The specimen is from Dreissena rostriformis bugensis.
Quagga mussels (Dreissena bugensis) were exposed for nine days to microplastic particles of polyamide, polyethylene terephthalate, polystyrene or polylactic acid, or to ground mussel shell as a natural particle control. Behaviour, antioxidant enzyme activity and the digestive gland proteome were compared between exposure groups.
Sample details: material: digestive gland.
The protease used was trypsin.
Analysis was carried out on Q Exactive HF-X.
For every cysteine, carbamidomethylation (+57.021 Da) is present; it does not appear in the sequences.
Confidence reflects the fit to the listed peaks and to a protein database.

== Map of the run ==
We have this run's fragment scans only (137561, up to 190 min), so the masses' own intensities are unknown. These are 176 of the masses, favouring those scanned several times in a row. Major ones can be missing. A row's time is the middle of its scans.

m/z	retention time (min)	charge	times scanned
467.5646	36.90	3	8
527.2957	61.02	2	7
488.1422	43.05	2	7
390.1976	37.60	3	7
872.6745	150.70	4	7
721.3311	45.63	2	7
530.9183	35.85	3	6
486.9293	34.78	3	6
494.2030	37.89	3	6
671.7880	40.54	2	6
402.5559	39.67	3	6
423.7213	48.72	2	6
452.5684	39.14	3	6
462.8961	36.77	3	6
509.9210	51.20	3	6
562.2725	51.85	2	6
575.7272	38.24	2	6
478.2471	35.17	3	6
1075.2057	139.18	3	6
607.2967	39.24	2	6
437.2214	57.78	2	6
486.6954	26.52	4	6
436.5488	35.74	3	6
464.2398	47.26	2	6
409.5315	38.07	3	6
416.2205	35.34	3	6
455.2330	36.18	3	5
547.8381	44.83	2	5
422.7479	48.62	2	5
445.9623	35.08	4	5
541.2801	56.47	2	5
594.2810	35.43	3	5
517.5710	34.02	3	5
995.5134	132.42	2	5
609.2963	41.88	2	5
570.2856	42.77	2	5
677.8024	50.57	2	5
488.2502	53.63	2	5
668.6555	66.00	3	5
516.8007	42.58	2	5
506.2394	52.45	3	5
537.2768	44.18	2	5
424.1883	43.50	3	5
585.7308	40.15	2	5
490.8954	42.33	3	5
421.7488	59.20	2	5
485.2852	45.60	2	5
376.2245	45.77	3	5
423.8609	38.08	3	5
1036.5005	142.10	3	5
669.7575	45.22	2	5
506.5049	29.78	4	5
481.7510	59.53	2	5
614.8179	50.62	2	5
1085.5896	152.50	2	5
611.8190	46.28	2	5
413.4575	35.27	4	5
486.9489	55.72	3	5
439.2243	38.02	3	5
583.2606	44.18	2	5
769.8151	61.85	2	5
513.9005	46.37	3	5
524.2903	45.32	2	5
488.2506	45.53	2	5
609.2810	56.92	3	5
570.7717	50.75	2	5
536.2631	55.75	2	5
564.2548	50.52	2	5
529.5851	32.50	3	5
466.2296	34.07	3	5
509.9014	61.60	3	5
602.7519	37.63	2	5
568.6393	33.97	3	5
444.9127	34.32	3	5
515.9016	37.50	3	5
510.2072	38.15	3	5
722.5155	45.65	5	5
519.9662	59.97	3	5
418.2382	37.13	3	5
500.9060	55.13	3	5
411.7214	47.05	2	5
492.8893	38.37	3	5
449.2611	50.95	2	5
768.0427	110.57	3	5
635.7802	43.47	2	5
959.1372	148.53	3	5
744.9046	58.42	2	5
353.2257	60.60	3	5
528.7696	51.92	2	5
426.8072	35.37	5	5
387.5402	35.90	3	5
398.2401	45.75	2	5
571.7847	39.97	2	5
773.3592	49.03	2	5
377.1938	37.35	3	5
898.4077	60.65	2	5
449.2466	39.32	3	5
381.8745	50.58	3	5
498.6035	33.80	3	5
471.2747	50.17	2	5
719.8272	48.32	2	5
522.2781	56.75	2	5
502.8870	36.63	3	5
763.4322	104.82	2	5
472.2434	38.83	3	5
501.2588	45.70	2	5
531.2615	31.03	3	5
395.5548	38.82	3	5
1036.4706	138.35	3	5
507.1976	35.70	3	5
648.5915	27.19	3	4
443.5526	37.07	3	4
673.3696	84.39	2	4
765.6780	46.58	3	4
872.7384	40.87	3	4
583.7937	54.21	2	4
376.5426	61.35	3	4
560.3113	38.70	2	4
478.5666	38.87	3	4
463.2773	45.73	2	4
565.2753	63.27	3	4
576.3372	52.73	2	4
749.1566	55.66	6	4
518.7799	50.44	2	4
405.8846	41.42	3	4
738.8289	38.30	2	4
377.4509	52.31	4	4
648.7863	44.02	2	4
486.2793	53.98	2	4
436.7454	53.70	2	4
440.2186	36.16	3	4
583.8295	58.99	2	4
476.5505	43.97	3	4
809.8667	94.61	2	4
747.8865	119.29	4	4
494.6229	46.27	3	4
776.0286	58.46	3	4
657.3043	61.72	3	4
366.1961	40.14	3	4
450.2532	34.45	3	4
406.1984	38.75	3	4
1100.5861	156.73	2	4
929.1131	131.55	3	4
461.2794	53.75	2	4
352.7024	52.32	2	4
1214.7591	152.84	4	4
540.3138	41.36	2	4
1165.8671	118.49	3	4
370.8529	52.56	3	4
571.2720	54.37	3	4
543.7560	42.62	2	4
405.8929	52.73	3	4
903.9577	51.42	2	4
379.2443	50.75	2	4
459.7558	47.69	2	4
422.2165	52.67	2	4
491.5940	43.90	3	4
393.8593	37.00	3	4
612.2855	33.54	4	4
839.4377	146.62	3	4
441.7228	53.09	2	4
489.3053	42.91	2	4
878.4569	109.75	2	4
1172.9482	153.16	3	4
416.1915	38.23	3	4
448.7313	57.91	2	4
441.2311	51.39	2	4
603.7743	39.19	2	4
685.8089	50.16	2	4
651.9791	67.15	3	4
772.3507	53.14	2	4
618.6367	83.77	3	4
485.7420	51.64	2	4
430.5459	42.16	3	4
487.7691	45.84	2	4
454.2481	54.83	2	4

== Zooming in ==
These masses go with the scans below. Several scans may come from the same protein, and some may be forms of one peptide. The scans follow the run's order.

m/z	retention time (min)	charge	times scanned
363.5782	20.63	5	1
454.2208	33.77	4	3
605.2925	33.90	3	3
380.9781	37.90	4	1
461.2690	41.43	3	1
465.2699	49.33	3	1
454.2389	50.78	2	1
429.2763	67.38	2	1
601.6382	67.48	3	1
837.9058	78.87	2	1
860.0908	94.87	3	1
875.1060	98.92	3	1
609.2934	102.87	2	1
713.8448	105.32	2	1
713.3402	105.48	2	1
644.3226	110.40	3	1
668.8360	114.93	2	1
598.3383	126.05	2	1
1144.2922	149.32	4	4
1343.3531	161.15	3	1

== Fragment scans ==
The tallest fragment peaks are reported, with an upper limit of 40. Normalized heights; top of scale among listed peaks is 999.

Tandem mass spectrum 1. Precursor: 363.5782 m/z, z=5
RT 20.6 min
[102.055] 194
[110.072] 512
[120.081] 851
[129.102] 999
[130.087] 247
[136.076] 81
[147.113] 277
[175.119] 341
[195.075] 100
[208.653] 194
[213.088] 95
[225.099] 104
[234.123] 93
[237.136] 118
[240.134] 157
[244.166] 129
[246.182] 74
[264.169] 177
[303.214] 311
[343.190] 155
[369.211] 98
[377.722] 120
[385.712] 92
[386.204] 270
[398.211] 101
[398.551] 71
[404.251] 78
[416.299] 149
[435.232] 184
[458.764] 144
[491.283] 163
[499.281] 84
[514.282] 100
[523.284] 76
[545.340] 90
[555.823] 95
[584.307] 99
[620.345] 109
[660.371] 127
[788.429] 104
Peptide: LNFSHGTHEYHSGTVK - tentative, 40% or another sequence or form - tentative, 60%
Marked peaks:
y(1)-H2O: 129.10
Imm-F: 120.08
Imm-H: 110.07
y(1): 147.11
y(1)-NH3: 130.09
Imm-E: 102.06
y(5): 491.28
y(5)-H2O++: 237.14
Imm-Y: 136.08
y(4): 404.25
y(2): 246.18

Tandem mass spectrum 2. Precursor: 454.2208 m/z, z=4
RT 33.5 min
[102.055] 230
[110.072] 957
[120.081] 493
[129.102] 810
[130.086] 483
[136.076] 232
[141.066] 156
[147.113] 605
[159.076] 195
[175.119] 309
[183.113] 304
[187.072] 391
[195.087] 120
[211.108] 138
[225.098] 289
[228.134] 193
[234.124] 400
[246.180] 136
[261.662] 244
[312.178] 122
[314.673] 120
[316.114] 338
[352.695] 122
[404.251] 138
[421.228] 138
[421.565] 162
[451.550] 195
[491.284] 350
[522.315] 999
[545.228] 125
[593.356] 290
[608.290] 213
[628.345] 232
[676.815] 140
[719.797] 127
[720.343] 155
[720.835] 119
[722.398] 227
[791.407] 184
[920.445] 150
Peptide: LNFSHGTHEYHSGTVK - leaning, 75% or another sequence or form - doubtful, 25%
Marked peaks:
Imm-H: 110.07
y(1)-H2O: 129.10
y(1): 147.11
Imm-F: 120.08
y(1)-NH3: 130.09
y(5): 491.28
int. SH: 225.10
Imm-Y: 136.08
y(6): 628.35
Imm-E: 102.06
y(11)++: 608.29
int. GT: 159.08
y(12)+++: 451.55
b(2): 228.13
y(7): 791.41
int. GT-H2O: 141.07
y(13)++: 720.34
y(8): 920.45
y(12)++: 676.82
b(2)-NH3: 211.11
y(4): 404.25
y(2): 246.18
int. HG: 195.09
y(6)++: 314.67

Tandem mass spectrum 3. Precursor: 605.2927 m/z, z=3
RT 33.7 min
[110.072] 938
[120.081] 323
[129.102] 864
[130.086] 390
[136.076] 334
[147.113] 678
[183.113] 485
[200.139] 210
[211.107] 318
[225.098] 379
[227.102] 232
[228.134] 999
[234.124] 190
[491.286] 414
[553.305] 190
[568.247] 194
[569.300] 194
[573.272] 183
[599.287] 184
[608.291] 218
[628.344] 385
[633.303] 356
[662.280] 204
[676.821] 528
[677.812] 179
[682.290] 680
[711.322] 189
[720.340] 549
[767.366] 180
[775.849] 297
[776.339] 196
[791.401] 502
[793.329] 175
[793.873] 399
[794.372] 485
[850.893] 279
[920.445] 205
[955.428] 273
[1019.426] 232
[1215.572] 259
Peptide: LNFSHGTHEYHSGTVK - leaning, 75% or another sequence or form - doubtful, 25%
Marked peaks:
b(2): 228.13
Imm-H: 110.07
y(1)-H2O: 129.10
y(1): 147.11
y(13)++: 720.34
y(12)++: 676.82
y(7): 791.40
y(14)++ isotope: 794.37
y(5): 491.29
y(14)++: 793.87
y(1)-NH3: 130.09
y(6): 628.34
int. SH: 225.10
Imm-Y: 136.08
Imm-F: 120.08
b(2)-NH3: 211.11
b(14)-H2O++: 775.85
y(15)++: 850.89
y(11): 1215.57
y(11)++: 608.29
a(2): 200.14
y(8): 920.45
b(14)-NH3++: 776.34
y(13)-H2O++: 711.32
b(5): 599.29

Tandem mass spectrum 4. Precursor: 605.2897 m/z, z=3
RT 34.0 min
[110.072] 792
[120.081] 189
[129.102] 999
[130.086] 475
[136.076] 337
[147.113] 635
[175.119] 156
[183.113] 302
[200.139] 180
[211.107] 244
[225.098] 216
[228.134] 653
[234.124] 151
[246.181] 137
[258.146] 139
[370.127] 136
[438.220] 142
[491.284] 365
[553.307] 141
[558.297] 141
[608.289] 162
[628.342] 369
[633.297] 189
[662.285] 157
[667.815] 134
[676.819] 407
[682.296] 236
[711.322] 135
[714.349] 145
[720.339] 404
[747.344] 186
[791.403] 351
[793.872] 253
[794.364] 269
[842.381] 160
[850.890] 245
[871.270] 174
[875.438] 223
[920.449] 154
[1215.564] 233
Peptide: LNFSHGTHEYHSGTVK - leaning, 75% or another sequence or form - doubtful, 25%
Marked peaks:
y(1)-H2O: 129.10
Imm-H: 110.07
b(2): 228.13
y(1): 147.11
y(1)-NH3: 130.09
y(12)++: 676.82
y(13)++: 720.34
y(6): 628.34
y(5): 491.28
y(7): 791.40
Imm-Y: 136.08
y(14)++: 793.87
y(15)++: 850.89
b(2)-NH3: 211.11
y(11): 1215.56
int. SH: 225.10
Imm-F: 120.08
a(2): 200.14
y(11)++: 608.29
y(15)-NH3++: 842.38
y(8): 920.45
int. GTV: 258.15
y(2): 246.18
y(13)-H2O++: 711.32
y(12)-H2O++: 667.82

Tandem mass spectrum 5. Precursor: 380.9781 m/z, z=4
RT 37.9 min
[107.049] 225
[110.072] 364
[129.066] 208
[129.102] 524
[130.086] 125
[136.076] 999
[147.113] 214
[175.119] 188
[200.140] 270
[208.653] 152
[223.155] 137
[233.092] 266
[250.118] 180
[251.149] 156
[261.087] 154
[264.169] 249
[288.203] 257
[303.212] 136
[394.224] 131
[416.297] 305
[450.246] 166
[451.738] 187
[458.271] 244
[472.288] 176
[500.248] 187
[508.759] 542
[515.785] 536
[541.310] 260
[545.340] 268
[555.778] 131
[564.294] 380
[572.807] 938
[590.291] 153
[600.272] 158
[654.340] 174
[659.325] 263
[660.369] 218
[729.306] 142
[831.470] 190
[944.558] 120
Peptide: VNLIHIESRPSKK - fairly confident, 90%
From: phenylalanine 4-monooxygenase (DPMN_042281, A0A9D4HYN7, Dreissena polymorpha)
Marked peaks:
y(1)-H2O: 129.10
Imm-H: 110.07
y(9)++: 541.31
y(1): 147.11
y(7): 831.47
y(1)-NH3: 130.09
y(8): 944.56

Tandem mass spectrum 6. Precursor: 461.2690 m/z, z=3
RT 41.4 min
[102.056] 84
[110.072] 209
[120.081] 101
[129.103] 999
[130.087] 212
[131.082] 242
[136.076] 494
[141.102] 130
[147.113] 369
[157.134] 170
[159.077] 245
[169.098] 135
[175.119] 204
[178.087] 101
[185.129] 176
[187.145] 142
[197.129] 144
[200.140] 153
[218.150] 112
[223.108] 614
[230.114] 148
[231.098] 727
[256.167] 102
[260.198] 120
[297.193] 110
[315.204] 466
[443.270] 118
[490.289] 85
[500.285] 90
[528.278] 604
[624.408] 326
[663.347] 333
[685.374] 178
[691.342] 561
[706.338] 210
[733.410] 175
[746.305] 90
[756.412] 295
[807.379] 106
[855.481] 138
Peptide: SAAIALVASGTHKR - fairly confident, 90%
From: Ribosomal protein L2 (DPMN_005622, A0A9D4MT33, Dreissena polymorpha)
Marked peaks:
y(7): 756.41
b(2): 159.08
a(2): 131.08
Imm-H: 110.07
y(1): 175.12
y(6): 685.37
b(3): 230.11
y(8): 855.48

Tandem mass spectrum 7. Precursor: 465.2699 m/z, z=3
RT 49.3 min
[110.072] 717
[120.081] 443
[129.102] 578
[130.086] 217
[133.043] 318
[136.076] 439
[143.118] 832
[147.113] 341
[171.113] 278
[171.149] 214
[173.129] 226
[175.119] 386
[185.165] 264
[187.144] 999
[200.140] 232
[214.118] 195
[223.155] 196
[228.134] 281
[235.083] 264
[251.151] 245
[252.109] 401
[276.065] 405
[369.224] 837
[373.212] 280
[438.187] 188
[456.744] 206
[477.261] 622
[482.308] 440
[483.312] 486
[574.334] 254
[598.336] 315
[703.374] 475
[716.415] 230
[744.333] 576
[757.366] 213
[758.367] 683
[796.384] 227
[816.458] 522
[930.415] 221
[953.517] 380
Peptide: VNLIHIESRPSK selected as M+1 - confident, 99%
From: phenylalanine 4-monooxygenase (DPMN_042281, A0A9D4HYN7, Dreissena polymorpha)
Marked peaks:
Imm-H: 110.07
y(8)++: 477.26
y(1)-H2O: 129.10
y(7): 816.46
y(6): 703.37
y(8): 953.52
y(1): 147.11
y(5): 574.33
y(1)-NH3: 130.09
b(2): 214.12

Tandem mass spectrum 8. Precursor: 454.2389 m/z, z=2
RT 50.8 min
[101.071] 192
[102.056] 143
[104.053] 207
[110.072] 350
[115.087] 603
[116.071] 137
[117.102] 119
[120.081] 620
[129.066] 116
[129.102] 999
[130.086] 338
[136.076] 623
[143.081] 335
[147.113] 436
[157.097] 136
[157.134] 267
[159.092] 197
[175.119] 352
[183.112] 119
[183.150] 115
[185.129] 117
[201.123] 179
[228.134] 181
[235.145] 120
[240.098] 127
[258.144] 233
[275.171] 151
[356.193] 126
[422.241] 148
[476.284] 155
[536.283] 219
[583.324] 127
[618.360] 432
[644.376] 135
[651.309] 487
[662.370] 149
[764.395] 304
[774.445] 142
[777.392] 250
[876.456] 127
Peptide: AALDNFQK selected as M+1 - confident, 99%
From: COP9 signalosome complex subunit 2 (DPMN_048227, A0A9D4I2N8, Dreissena polymorpha)
Marked peaks:
y(1)-H2O: 129.10
Imm-F: 120.08
a(2): 115.09
y(5): 651.31
y(1): 147.11
y(1)-NH3: 130.09
b(2): 143.08
y(6): 764.40
y(2)-NH3: 258.14
y(4): 536.28
Imm-Q: 101.07
y(2): 275.17
y(3): 422.24

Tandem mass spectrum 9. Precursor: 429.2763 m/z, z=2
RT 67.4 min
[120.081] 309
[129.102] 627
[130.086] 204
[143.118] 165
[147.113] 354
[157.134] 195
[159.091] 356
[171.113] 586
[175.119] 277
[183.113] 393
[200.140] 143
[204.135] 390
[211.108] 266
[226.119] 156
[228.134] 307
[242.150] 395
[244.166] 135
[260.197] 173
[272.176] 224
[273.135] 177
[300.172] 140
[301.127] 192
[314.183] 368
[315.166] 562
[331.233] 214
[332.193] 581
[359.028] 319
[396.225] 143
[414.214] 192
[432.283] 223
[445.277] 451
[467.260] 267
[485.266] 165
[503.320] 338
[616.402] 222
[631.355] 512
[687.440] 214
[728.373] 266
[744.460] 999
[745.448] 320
Peptide: IGALATALK - confident, 99%
From: phenylalanine 4-monooxygenase (DPMN_042281, A0A9D4HYN7, Dreissena polymorpha)
Marked peaks:
y(8): 744.46
y(1)-H2O: 129.10
b(2): 171.11
b(3): 242.15
y(1): 147.11
y(5): 503.32
y(4): 432.28
y(6): 616.40
y(3): 331.23
y(7): 687.44
y(1)-NH3: 130.09
y(2): 260.20
a(2): 143.12

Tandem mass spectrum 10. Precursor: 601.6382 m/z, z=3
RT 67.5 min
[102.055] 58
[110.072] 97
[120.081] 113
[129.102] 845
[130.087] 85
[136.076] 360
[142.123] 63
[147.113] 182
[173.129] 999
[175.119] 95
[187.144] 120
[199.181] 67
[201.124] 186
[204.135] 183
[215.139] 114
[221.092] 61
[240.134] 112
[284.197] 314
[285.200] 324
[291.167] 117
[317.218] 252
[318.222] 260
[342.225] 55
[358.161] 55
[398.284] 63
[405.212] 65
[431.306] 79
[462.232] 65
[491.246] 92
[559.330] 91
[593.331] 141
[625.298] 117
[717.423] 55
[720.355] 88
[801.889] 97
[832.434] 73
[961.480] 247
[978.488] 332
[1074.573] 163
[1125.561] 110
Peptide: SIYGEKFPDENFTKK - fairly confident, 90%
From: Peptidyl-prolyl cis-trans isomerase (DPMN_025415, A0A9D4LPT0, Dreissena polymorpha)
Marked peaks:
a(2): 173.13
y(1)-H2O: 129.10
Imm-Y: 136.08
y(8): 978.49
b(2): 201.12
y(1): 147.11
Imm-F: 120.08
y(9): 1125.56
y(13)++: 801.89
y(12)++: 720.36
y(1)-NH3: 130.09
int. GEKF: 462.23
int. EKF: 405.21
int. YG: 221.09
Imm-E: 102.06
Further peaks fit a co-eluting peptide: KLEDLIAEGSK, 2+, precursor 601.84. Ions: y(3) 291.17, y(5) 491.25, y(9) 961.48, y(10) 1074.57

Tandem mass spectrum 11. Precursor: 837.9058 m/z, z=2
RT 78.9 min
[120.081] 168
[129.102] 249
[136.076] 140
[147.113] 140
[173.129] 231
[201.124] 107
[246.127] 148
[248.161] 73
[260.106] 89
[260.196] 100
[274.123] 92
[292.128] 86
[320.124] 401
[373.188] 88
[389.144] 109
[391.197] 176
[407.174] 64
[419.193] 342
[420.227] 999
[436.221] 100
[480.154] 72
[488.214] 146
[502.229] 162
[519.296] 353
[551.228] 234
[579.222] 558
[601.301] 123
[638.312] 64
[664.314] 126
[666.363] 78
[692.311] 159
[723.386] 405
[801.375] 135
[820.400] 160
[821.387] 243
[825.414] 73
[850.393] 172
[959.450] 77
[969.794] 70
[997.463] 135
Relative to scan 10, this peptide measures about 128.10 Da lighter. Shared peaks include scan 10's b(2) and y(1). Shifted by that mass: scan 10's y(8) to 850.39 (y(7) here), y(9) to 997.46 (y(8) here).
Peptide: SIYGEKFPDENFTK - fairly confident, 90%
From: Peptidyl-prolyl cis-trans isomerase (DPMN_025415, A0A9D4LPT0, Dreissena polymorpha)
Marked peaks:
y(1)-H2O: 129.10
a(2): 173.13
y(7): 850.39
Imm-F: 120.08
y(1): 147.11
Imm-Y: 136.08
y(8): 997.46
b(2): 201.12
b(7): 825.41
y(2): 248.16
y(5): 638.31

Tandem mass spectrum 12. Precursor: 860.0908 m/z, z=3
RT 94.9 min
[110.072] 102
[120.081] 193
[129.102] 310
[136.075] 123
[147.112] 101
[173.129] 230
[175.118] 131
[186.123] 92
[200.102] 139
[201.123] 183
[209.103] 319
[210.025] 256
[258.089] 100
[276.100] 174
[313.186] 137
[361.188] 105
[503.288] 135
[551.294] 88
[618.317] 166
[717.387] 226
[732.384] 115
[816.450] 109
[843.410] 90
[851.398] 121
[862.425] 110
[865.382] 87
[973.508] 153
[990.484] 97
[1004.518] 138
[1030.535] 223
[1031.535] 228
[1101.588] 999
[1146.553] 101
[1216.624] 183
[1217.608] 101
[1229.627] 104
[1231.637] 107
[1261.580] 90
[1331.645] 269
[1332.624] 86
Peptide: QALFQFTNAQEAAQGPTTAHATFK - fairly confident, 90%
From: Dymeclin (DPMN_181094, A0A9D4DC65, Dreissena polymorpha)
Marked peaks:
y(1)-H2O: 129.10
b(12)-H2O: 1331.65
y(10) isotope: 1031.54
y(10): 1030.54
Imm-F: 120.08
y(9): 973.51
b(2): 200.10
b(3): 313.19
y(12): 1229.63
Imm-H: 110.07
y(1): 147.11
b(11)-NH3: 1261.58
b(12)-NH3: 1332.62

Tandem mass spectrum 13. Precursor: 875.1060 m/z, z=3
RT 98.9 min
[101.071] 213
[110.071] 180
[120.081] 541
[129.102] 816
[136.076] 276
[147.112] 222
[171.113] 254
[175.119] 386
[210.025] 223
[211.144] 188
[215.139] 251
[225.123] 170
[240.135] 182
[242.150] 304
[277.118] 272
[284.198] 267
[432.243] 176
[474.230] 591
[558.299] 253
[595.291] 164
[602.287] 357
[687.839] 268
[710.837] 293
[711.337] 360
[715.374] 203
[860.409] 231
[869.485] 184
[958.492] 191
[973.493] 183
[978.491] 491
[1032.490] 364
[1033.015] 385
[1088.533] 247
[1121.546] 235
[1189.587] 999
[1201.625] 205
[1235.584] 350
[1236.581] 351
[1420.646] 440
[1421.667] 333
Peptide: no peptide assigned

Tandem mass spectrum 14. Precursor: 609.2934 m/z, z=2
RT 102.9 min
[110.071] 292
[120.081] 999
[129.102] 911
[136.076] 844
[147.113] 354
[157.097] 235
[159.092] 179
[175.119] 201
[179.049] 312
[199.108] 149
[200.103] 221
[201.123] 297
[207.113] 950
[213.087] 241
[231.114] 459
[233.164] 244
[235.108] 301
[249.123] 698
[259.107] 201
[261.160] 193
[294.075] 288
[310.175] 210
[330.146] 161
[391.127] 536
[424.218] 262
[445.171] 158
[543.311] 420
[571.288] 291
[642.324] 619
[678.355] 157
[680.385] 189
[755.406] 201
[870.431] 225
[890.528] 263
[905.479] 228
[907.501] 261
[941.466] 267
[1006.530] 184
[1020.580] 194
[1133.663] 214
Peptide: EFADIAFNYK - confident, 99%
From: phenylalanine 4-monooxygenase (DPMN_042281, A0A9D4HYN7, Dreissena polymorpha)
Marked peaks:
Imm-F: 120.08
y(1)-H2O: 129.10
Imm-Y: 136.08
a(2): 249.12
y(5): 642.32
y(1): 147.11
y(4): 571.29
y(8): 941.47
y(3): 424.22
y(7): 870.43
y(2): 310.18
b(2)-H2O: 259.11
y(6): 755.41
b(3)-H2O: 330.15
b(4)-H2O: 445.17

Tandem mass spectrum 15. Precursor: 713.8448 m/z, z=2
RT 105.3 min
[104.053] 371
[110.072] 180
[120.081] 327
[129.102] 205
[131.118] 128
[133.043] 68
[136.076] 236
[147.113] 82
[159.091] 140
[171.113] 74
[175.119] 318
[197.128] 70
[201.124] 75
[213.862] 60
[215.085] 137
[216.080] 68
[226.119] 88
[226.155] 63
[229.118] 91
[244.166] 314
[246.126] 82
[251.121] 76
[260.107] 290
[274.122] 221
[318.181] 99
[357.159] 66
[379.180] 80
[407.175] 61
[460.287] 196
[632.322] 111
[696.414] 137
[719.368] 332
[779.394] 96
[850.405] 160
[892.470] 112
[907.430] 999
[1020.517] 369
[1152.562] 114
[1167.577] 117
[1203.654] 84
Peptide: ICMELFADTTPK selected as M+1 - confident, 99%
From: Peptidyl-prolyl cis-trans isomerase (DPMN_025415, A0A9D4LPT0, Dreissena polymorpha)
Marked peaks:
Imm-M: 104.05
Imm-F: 120.08
y(2): 244.17
b(2): 274.12
y(1)-H2O: 129.10
y(10): 1152.56
y(8): 892.47
y(6): 632.32
y(7): 779.39
y(1): 147.11
a(2): 246.13
Imm-C(cam): 133.04
y(2)-H2O: 226.16

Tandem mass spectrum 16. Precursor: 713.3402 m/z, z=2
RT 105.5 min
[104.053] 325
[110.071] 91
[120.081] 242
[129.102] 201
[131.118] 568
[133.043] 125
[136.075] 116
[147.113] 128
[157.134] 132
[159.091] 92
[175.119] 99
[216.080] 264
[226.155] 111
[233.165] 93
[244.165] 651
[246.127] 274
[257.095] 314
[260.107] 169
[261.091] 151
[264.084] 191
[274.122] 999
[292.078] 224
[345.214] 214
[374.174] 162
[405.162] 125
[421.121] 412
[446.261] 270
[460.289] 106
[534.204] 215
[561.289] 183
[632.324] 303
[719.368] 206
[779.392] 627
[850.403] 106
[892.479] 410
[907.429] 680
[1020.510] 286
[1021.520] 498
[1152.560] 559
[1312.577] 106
Peptide: ICMELFADTTPK - confident, 99%
From: Peptidyl-prolyl cis-trans isomerase (DPMN_025415, A0A9D4LPT0, Dreissena polymorpha)
Marked peaks:
b(2): 274.12
y(2): 244.17
y(7): 779.39
y(10): 1152.56
y(9): 1021.52
int. CME: 421.12
y(8): 892.48
Imm-M: 104.05
y(6): 632.32
a(2): 246.13
y(4): 446.26
Imm-F: 120.08
int. CM: 292.08
b(4): 534.20
y(3): 345.21
y(1)-H2O: 129.10
int. CM-CO: 264.08
y(5): 561.29
int. MEL: 374.17
int. ME: 261.09
y(1): 147.11
Imm-C(cam): 133.04
b(3): 405.16
y(2)-H2O: 226.16

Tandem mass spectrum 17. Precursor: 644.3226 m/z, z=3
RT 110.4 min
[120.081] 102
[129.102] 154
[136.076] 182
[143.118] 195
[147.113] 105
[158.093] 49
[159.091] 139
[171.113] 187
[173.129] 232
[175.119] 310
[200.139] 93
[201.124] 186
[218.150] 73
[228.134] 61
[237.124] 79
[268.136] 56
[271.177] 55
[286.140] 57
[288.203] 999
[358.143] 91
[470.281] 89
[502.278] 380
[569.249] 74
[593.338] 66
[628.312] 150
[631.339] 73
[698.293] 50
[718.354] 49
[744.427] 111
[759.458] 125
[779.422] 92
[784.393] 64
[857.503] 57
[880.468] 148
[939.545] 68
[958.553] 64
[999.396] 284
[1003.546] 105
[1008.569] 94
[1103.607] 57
Peptide: VTYSEDEVKTWGTIFR - fairly confident, 90%
From: phenylalanine 4-monooxygenase (DPMN_042281, A0A9D4HYN7, Dreissena polymorpha)
Marked peaks:
y(1): 175.12
a(2): 173.13
b(2): 201.12
Imm-Y: 136.08
y(7): 880.47
Imm-W: 159.09
Imm-F: 120.08
y(8): 1008.57
y(6): 779.42
y(5): 593.34
y(13)++: 784.39
y(1)-NH3: 158.09

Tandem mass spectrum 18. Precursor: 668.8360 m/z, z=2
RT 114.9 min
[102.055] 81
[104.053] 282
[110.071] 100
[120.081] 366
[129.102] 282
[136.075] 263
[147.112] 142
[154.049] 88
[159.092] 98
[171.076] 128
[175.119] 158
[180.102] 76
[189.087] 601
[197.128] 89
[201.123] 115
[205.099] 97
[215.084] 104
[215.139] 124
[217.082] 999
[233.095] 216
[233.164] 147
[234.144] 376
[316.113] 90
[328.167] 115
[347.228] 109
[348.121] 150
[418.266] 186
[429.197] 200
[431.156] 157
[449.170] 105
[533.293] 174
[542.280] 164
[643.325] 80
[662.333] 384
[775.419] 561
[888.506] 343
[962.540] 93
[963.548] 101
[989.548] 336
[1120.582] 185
Peptide: SEMTLLEDAISK - confident, 99%
From: phenylalanine 4-monooxygenase (DPMN_042281, A0A9D4HYN7, Dreissena polymorpha)
Marked peaks:
b(2): 217.08
a(2): 189.09
y(7): 775.42
y(6): 662.33
y(2): 234.14
y(8): 888.51
y(9): 989.55
Imm-M: 104.05
y(1)-H2O: 129.10
int. MT: 233.10
int. LEDA: 429.20
y(4): 418.27
y(10): 1120.58
y(5): 533.29
b(4)-H2O: 431.16
b(3): 348.12
y(1): 147.11
int. TL: 215.14
int. IS: 201.12
y(3): 347.23
b(4): 449.17
int. MT-H2O: 215.08
int. MT-CO: 205.10
int. EDA: 316.11
int. TL-H2O: 197.13
Imm-E: 102.06

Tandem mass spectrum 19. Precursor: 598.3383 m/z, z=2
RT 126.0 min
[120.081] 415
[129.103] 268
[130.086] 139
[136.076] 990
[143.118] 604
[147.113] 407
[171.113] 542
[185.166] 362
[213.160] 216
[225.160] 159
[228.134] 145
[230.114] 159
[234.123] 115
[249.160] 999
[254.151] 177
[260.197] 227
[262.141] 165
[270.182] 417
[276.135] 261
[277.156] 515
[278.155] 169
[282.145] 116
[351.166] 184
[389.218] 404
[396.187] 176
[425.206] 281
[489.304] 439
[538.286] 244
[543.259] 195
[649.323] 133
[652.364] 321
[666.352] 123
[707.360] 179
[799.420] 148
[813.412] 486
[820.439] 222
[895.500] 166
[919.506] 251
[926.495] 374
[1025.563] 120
Peptide: YLVLANMLMK - tentative, 60% or another sequence or form - tentative, 40%
From: COP9 signalosome complex subunit 2 (DPMN_048227, A0A9D4I2N8, Dreissena polymorpha), if the peptide is right
Marked peaks:
a(2): 249.16
Imm-Y: 136.08
b(2): 277.16
b(4): 489.30
y(1): 147.11
y(1)-H2O: 129.10
y(8): 919.51
y(7): 820.44
y(6): 707.36
y(2): 278.16
y(1)-NH3: 130.09

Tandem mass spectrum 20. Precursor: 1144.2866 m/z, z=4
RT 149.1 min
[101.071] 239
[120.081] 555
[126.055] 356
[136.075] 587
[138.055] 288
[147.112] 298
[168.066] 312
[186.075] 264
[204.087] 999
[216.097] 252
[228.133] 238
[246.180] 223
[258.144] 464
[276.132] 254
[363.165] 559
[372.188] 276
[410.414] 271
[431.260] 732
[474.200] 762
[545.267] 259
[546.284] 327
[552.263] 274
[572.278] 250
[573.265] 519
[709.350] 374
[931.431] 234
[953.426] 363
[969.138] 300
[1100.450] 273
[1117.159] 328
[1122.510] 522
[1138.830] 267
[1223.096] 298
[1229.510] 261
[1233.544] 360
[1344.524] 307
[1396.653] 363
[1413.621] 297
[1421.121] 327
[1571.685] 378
Peptide: SGINPFDSQETKPYKNDPEILAMTNLVSAYQNNDINEFEK - tentative, 60% or another sequence or form - tentative, 40%
From: COP9 signalosome complex subunit 2 (DPMN_048227, A0A9D4I2N8, Dreissena polymorpha), if the peptide is right
Marked peaks:
Imm-Y: 136.08
Imm-F: 120.08
y(9): 1122.51
b(3): 258.14
y(13): 1571.69
y(10)-NH3: 1233.54
y(1): 147.11
b(22)++: 1223.10
y(11): 1413.62
b(4): 372.19
y(4): 552.26
Imm-Q: 101.07
Further peaks fit a co-eluting peptide: QSFQVIENLHDLFGDDDLDEM[Oxidation]EDYDGQVK, 3+, precursor 1144.17. Ions: b(2) 216.10, y(2) 246.18, b(3) 363.17, y(4) 431.26, y(5) 546.28, y(6) 709.35, y(9) 1100.45, y(11) 1344.52

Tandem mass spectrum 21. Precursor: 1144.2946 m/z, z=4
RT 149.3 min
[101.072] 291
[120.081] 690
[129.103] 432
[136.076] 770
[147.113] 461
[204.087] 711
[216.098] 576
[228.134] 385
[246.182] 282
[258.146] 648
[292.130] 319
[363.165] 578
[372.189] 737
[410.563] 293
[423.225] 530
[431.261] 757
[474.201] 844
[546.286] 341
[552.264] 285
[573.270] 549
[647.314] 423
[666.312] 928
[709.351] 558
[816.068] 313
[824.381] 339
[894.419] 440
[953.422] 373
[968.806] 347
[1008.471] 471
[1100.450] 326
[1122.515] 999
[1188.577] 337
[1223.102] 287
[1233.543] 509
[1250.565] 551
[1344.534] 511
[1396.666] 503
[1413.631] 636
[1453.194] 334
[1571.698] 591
Peptide: SGINPFDSQETKPYKNDPEILAMTNLVSAYQNNDINEFEK - fairly confident, 90%
From: COP9 signalosome complex subunit 2 (DPMN_048227, A0A9D4I2N8, Dreissena polymorpha)
Marked peaks:
y(9): 1122.52
y(5): 666.31
int. NPFD: 474.20
Imm-Y: 136.08
b(4): 372.19
Imm-F: 120.08
b(3): 258.15
y(11): 1413.63
y(13): 1571.70
y(10): 1250.57
y(3): 423.23
y(10)-NH3: 1233.54
y(8): 1008.47
y(1): 147.11
y(7): 894.42
y(1)-H2O: 129.10
int. IN: 228.13
b(26)+++: 968.81
int. YQ: 292.13
Imm-Q: 101.07
b(22)++: 1223.10
y(4): 552.26
Further peaks fit a co-eluting peptide: QSFQVIENLHDLFGDDDLDEM[Oxidation]EDYDGQVK, 3+, precursor 1144.17. Ions: b(2) 216.10, y(2) 246.18, b(3) 363.17, y(4) 431.26, y(5) 546.29, y(6) 709.35, y(7) 824.38, y(8) 953.42, y(11) 1344.53

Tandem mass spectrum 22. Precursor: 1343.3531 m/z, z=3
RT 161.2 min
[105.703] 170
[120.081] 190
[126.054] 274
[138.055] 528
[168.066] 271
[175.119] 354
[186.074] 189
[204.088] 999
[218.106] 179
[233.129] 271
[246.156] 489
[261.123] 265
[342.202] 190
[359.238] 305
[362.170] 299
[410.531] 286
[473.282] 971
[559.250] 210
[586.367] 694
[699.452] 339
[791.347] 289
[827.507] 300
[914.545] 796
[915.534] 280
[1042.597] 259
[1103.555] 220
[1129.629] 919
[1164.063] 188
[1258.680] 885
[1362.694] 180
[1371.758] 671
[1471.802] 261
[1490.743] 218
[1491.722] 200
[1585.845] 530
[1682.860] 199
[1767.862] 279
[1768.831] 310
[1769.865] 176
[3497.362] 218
Peptide: E[Methyl]YASTIPRPFSVQYNPYTQSVDVIESQSQLLNLAR - doubtful, 25% or EYASTIPR[Methyl]PFSVQYNPYTQSVDVIESQSQLLNLAR - doubtful, 10% or another sequence or form - leaning, 65%
The fragments leave the site open.
From: phenylalanine 4-monooxygenase (DPMN_042281, A0A9D4HYN7, Dreissena polymorpha), if the peptide is right
Marked peaks (first sequence):
y(4): 473.28
y(10): 1129.63
y(11): 1258.68
y(8): 914.55
y(5): 586.37
y(12): 1371.76
y(14): 1585.85
y(2): 246.16
y(1): 175.12
y(6): 699.45
y(3): 359.24
y(7): 827.51
int. PYT: 362.17
b(15): 1767.86
int. PY-CO: 233.13
int. PY: 261.12
y(9): 1042.60
b(13): 1490.74
y(26)-NH3++: 1491.72
Imm-F: 120.08
int. VIE: 342.20
b(20)-NH3++: 1164.06
b(12): 1362.69
b(31)-NH3++: 1769.87

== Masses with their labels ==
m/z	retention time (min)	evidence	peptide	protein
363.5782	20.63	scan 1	LNFSHGTHEYHSGTVK (only a guess)	-
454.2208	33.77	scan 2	LNFSHGTHEYHSGTVK (uncertain)	-
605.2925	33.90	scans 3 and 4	LNFSHGTHEYHSGTVK (uncertain)	-
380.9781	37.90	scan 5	VNLIHIESRPSKK	phenylalanine 4-monooxygenase (A0A9D4HYN7)
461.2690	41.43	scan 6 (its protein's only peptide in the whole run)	SAAIALVASGTHKR	Ribosomal protein L2 (A0A9D4MT33) (rests on one peptide)
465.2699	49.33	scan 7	VNLIHIESRPSK selected as M+1	phenylalanine 4-monooxygenase (A0A9D4HYN7)
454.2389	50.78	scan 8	AALDNFQK selected as M+1	COP9 signalosome complex subunit 2 (A0A9D4I2N8)
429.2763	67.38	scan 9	IGALATALK	phenylalanine 4-monooxygenase (A0A9D4HYN7)
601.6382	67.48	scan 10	SIYGEKFPDENFTKK	Peptidyl-prolyl cis-trans isomerase (A0A9D4LPT0)
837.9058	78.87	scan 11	SIYGEKFPDENFTK	Peptidyl-prolyl cis-trans isomerase (A0A9D4LPT0)
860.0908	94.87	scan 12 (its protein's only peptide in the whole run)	QALFQFTNAQEAAQGPTTAHATFK	Dymeclin (A0A9D4DC65) (rests on one peptide)
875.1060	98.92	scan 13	unlabelled	-
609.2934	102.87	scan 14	EFADIAFNYK	phenylalanine 4-monooxygenase (A0A9D4HYN7)
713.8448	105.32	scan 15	ICMELFADTTPK selected as M+1	Peptidyl-prolyl cis-trans isomerase (A0A9D4LPT0)
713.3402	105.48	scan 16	ICMELFADTTPK	Peptidyl-prolyl cis-trans isomerase (A0A9D4LPT0)
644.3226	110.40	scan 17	VTYSEDEVKTWGTIFR	phenylalanine 4-monooxygenase (A0A9D4HYN7)
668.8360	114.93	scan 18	SEMTLLEDAISK	phenylalanine 4-monooxygenase (A0A9D4HYN7)
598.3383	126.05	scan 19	YLVLANMLMK (uncertain)	COP9 signalosome complex subunit 2 (A0A9D4I2N8), if the peptide is right
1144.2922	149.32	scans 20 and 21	SGINPFDSQETKPYKNDPEILAMTNLVSAYQNNDINEFEK	COP9 signalosome complex subunit 2 (A0A9D4I2N8)
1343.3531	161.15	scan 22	E[Methyl]YASTIPRPFSVQYNPYTQSVDVIESQSQLLNLAR (only a guess)	phenylalanine 4-monooxygenase (A0A9D4HYN7), if the peptide is right

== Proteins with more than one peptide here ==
- Scans 5, 7, 9, 14, 17 and 18: 6 peptides of phenylalanine 4-monooxygenase (DPMN_042281, A0A9D4HYN7, Dreissena polymorpha). These scans cover residues 32-40, 47-59, 155-164, 172-187 and 434-445 of its 447 residues. Scan 22 may belong here too.
- Scans 8 and 21: 2 peptides of COP9 signalosome complex subunit 2 (DPMN_048227, A0A9D4I2N8, Dreissena polymorpha). These scans cover residues 31-38 and 272-311 of its 426 residues. Scans 19 and 20 may belong here too.
- Scans 10, 11, 15 and 16: 3 peptides of Peptidyl-prolyl cis-trans isomerase (DPMN_025415, A0A9D4LPT0, Dreissena polymorpha). These scans cover residues 20-31 and 77-91 of its 166 residues.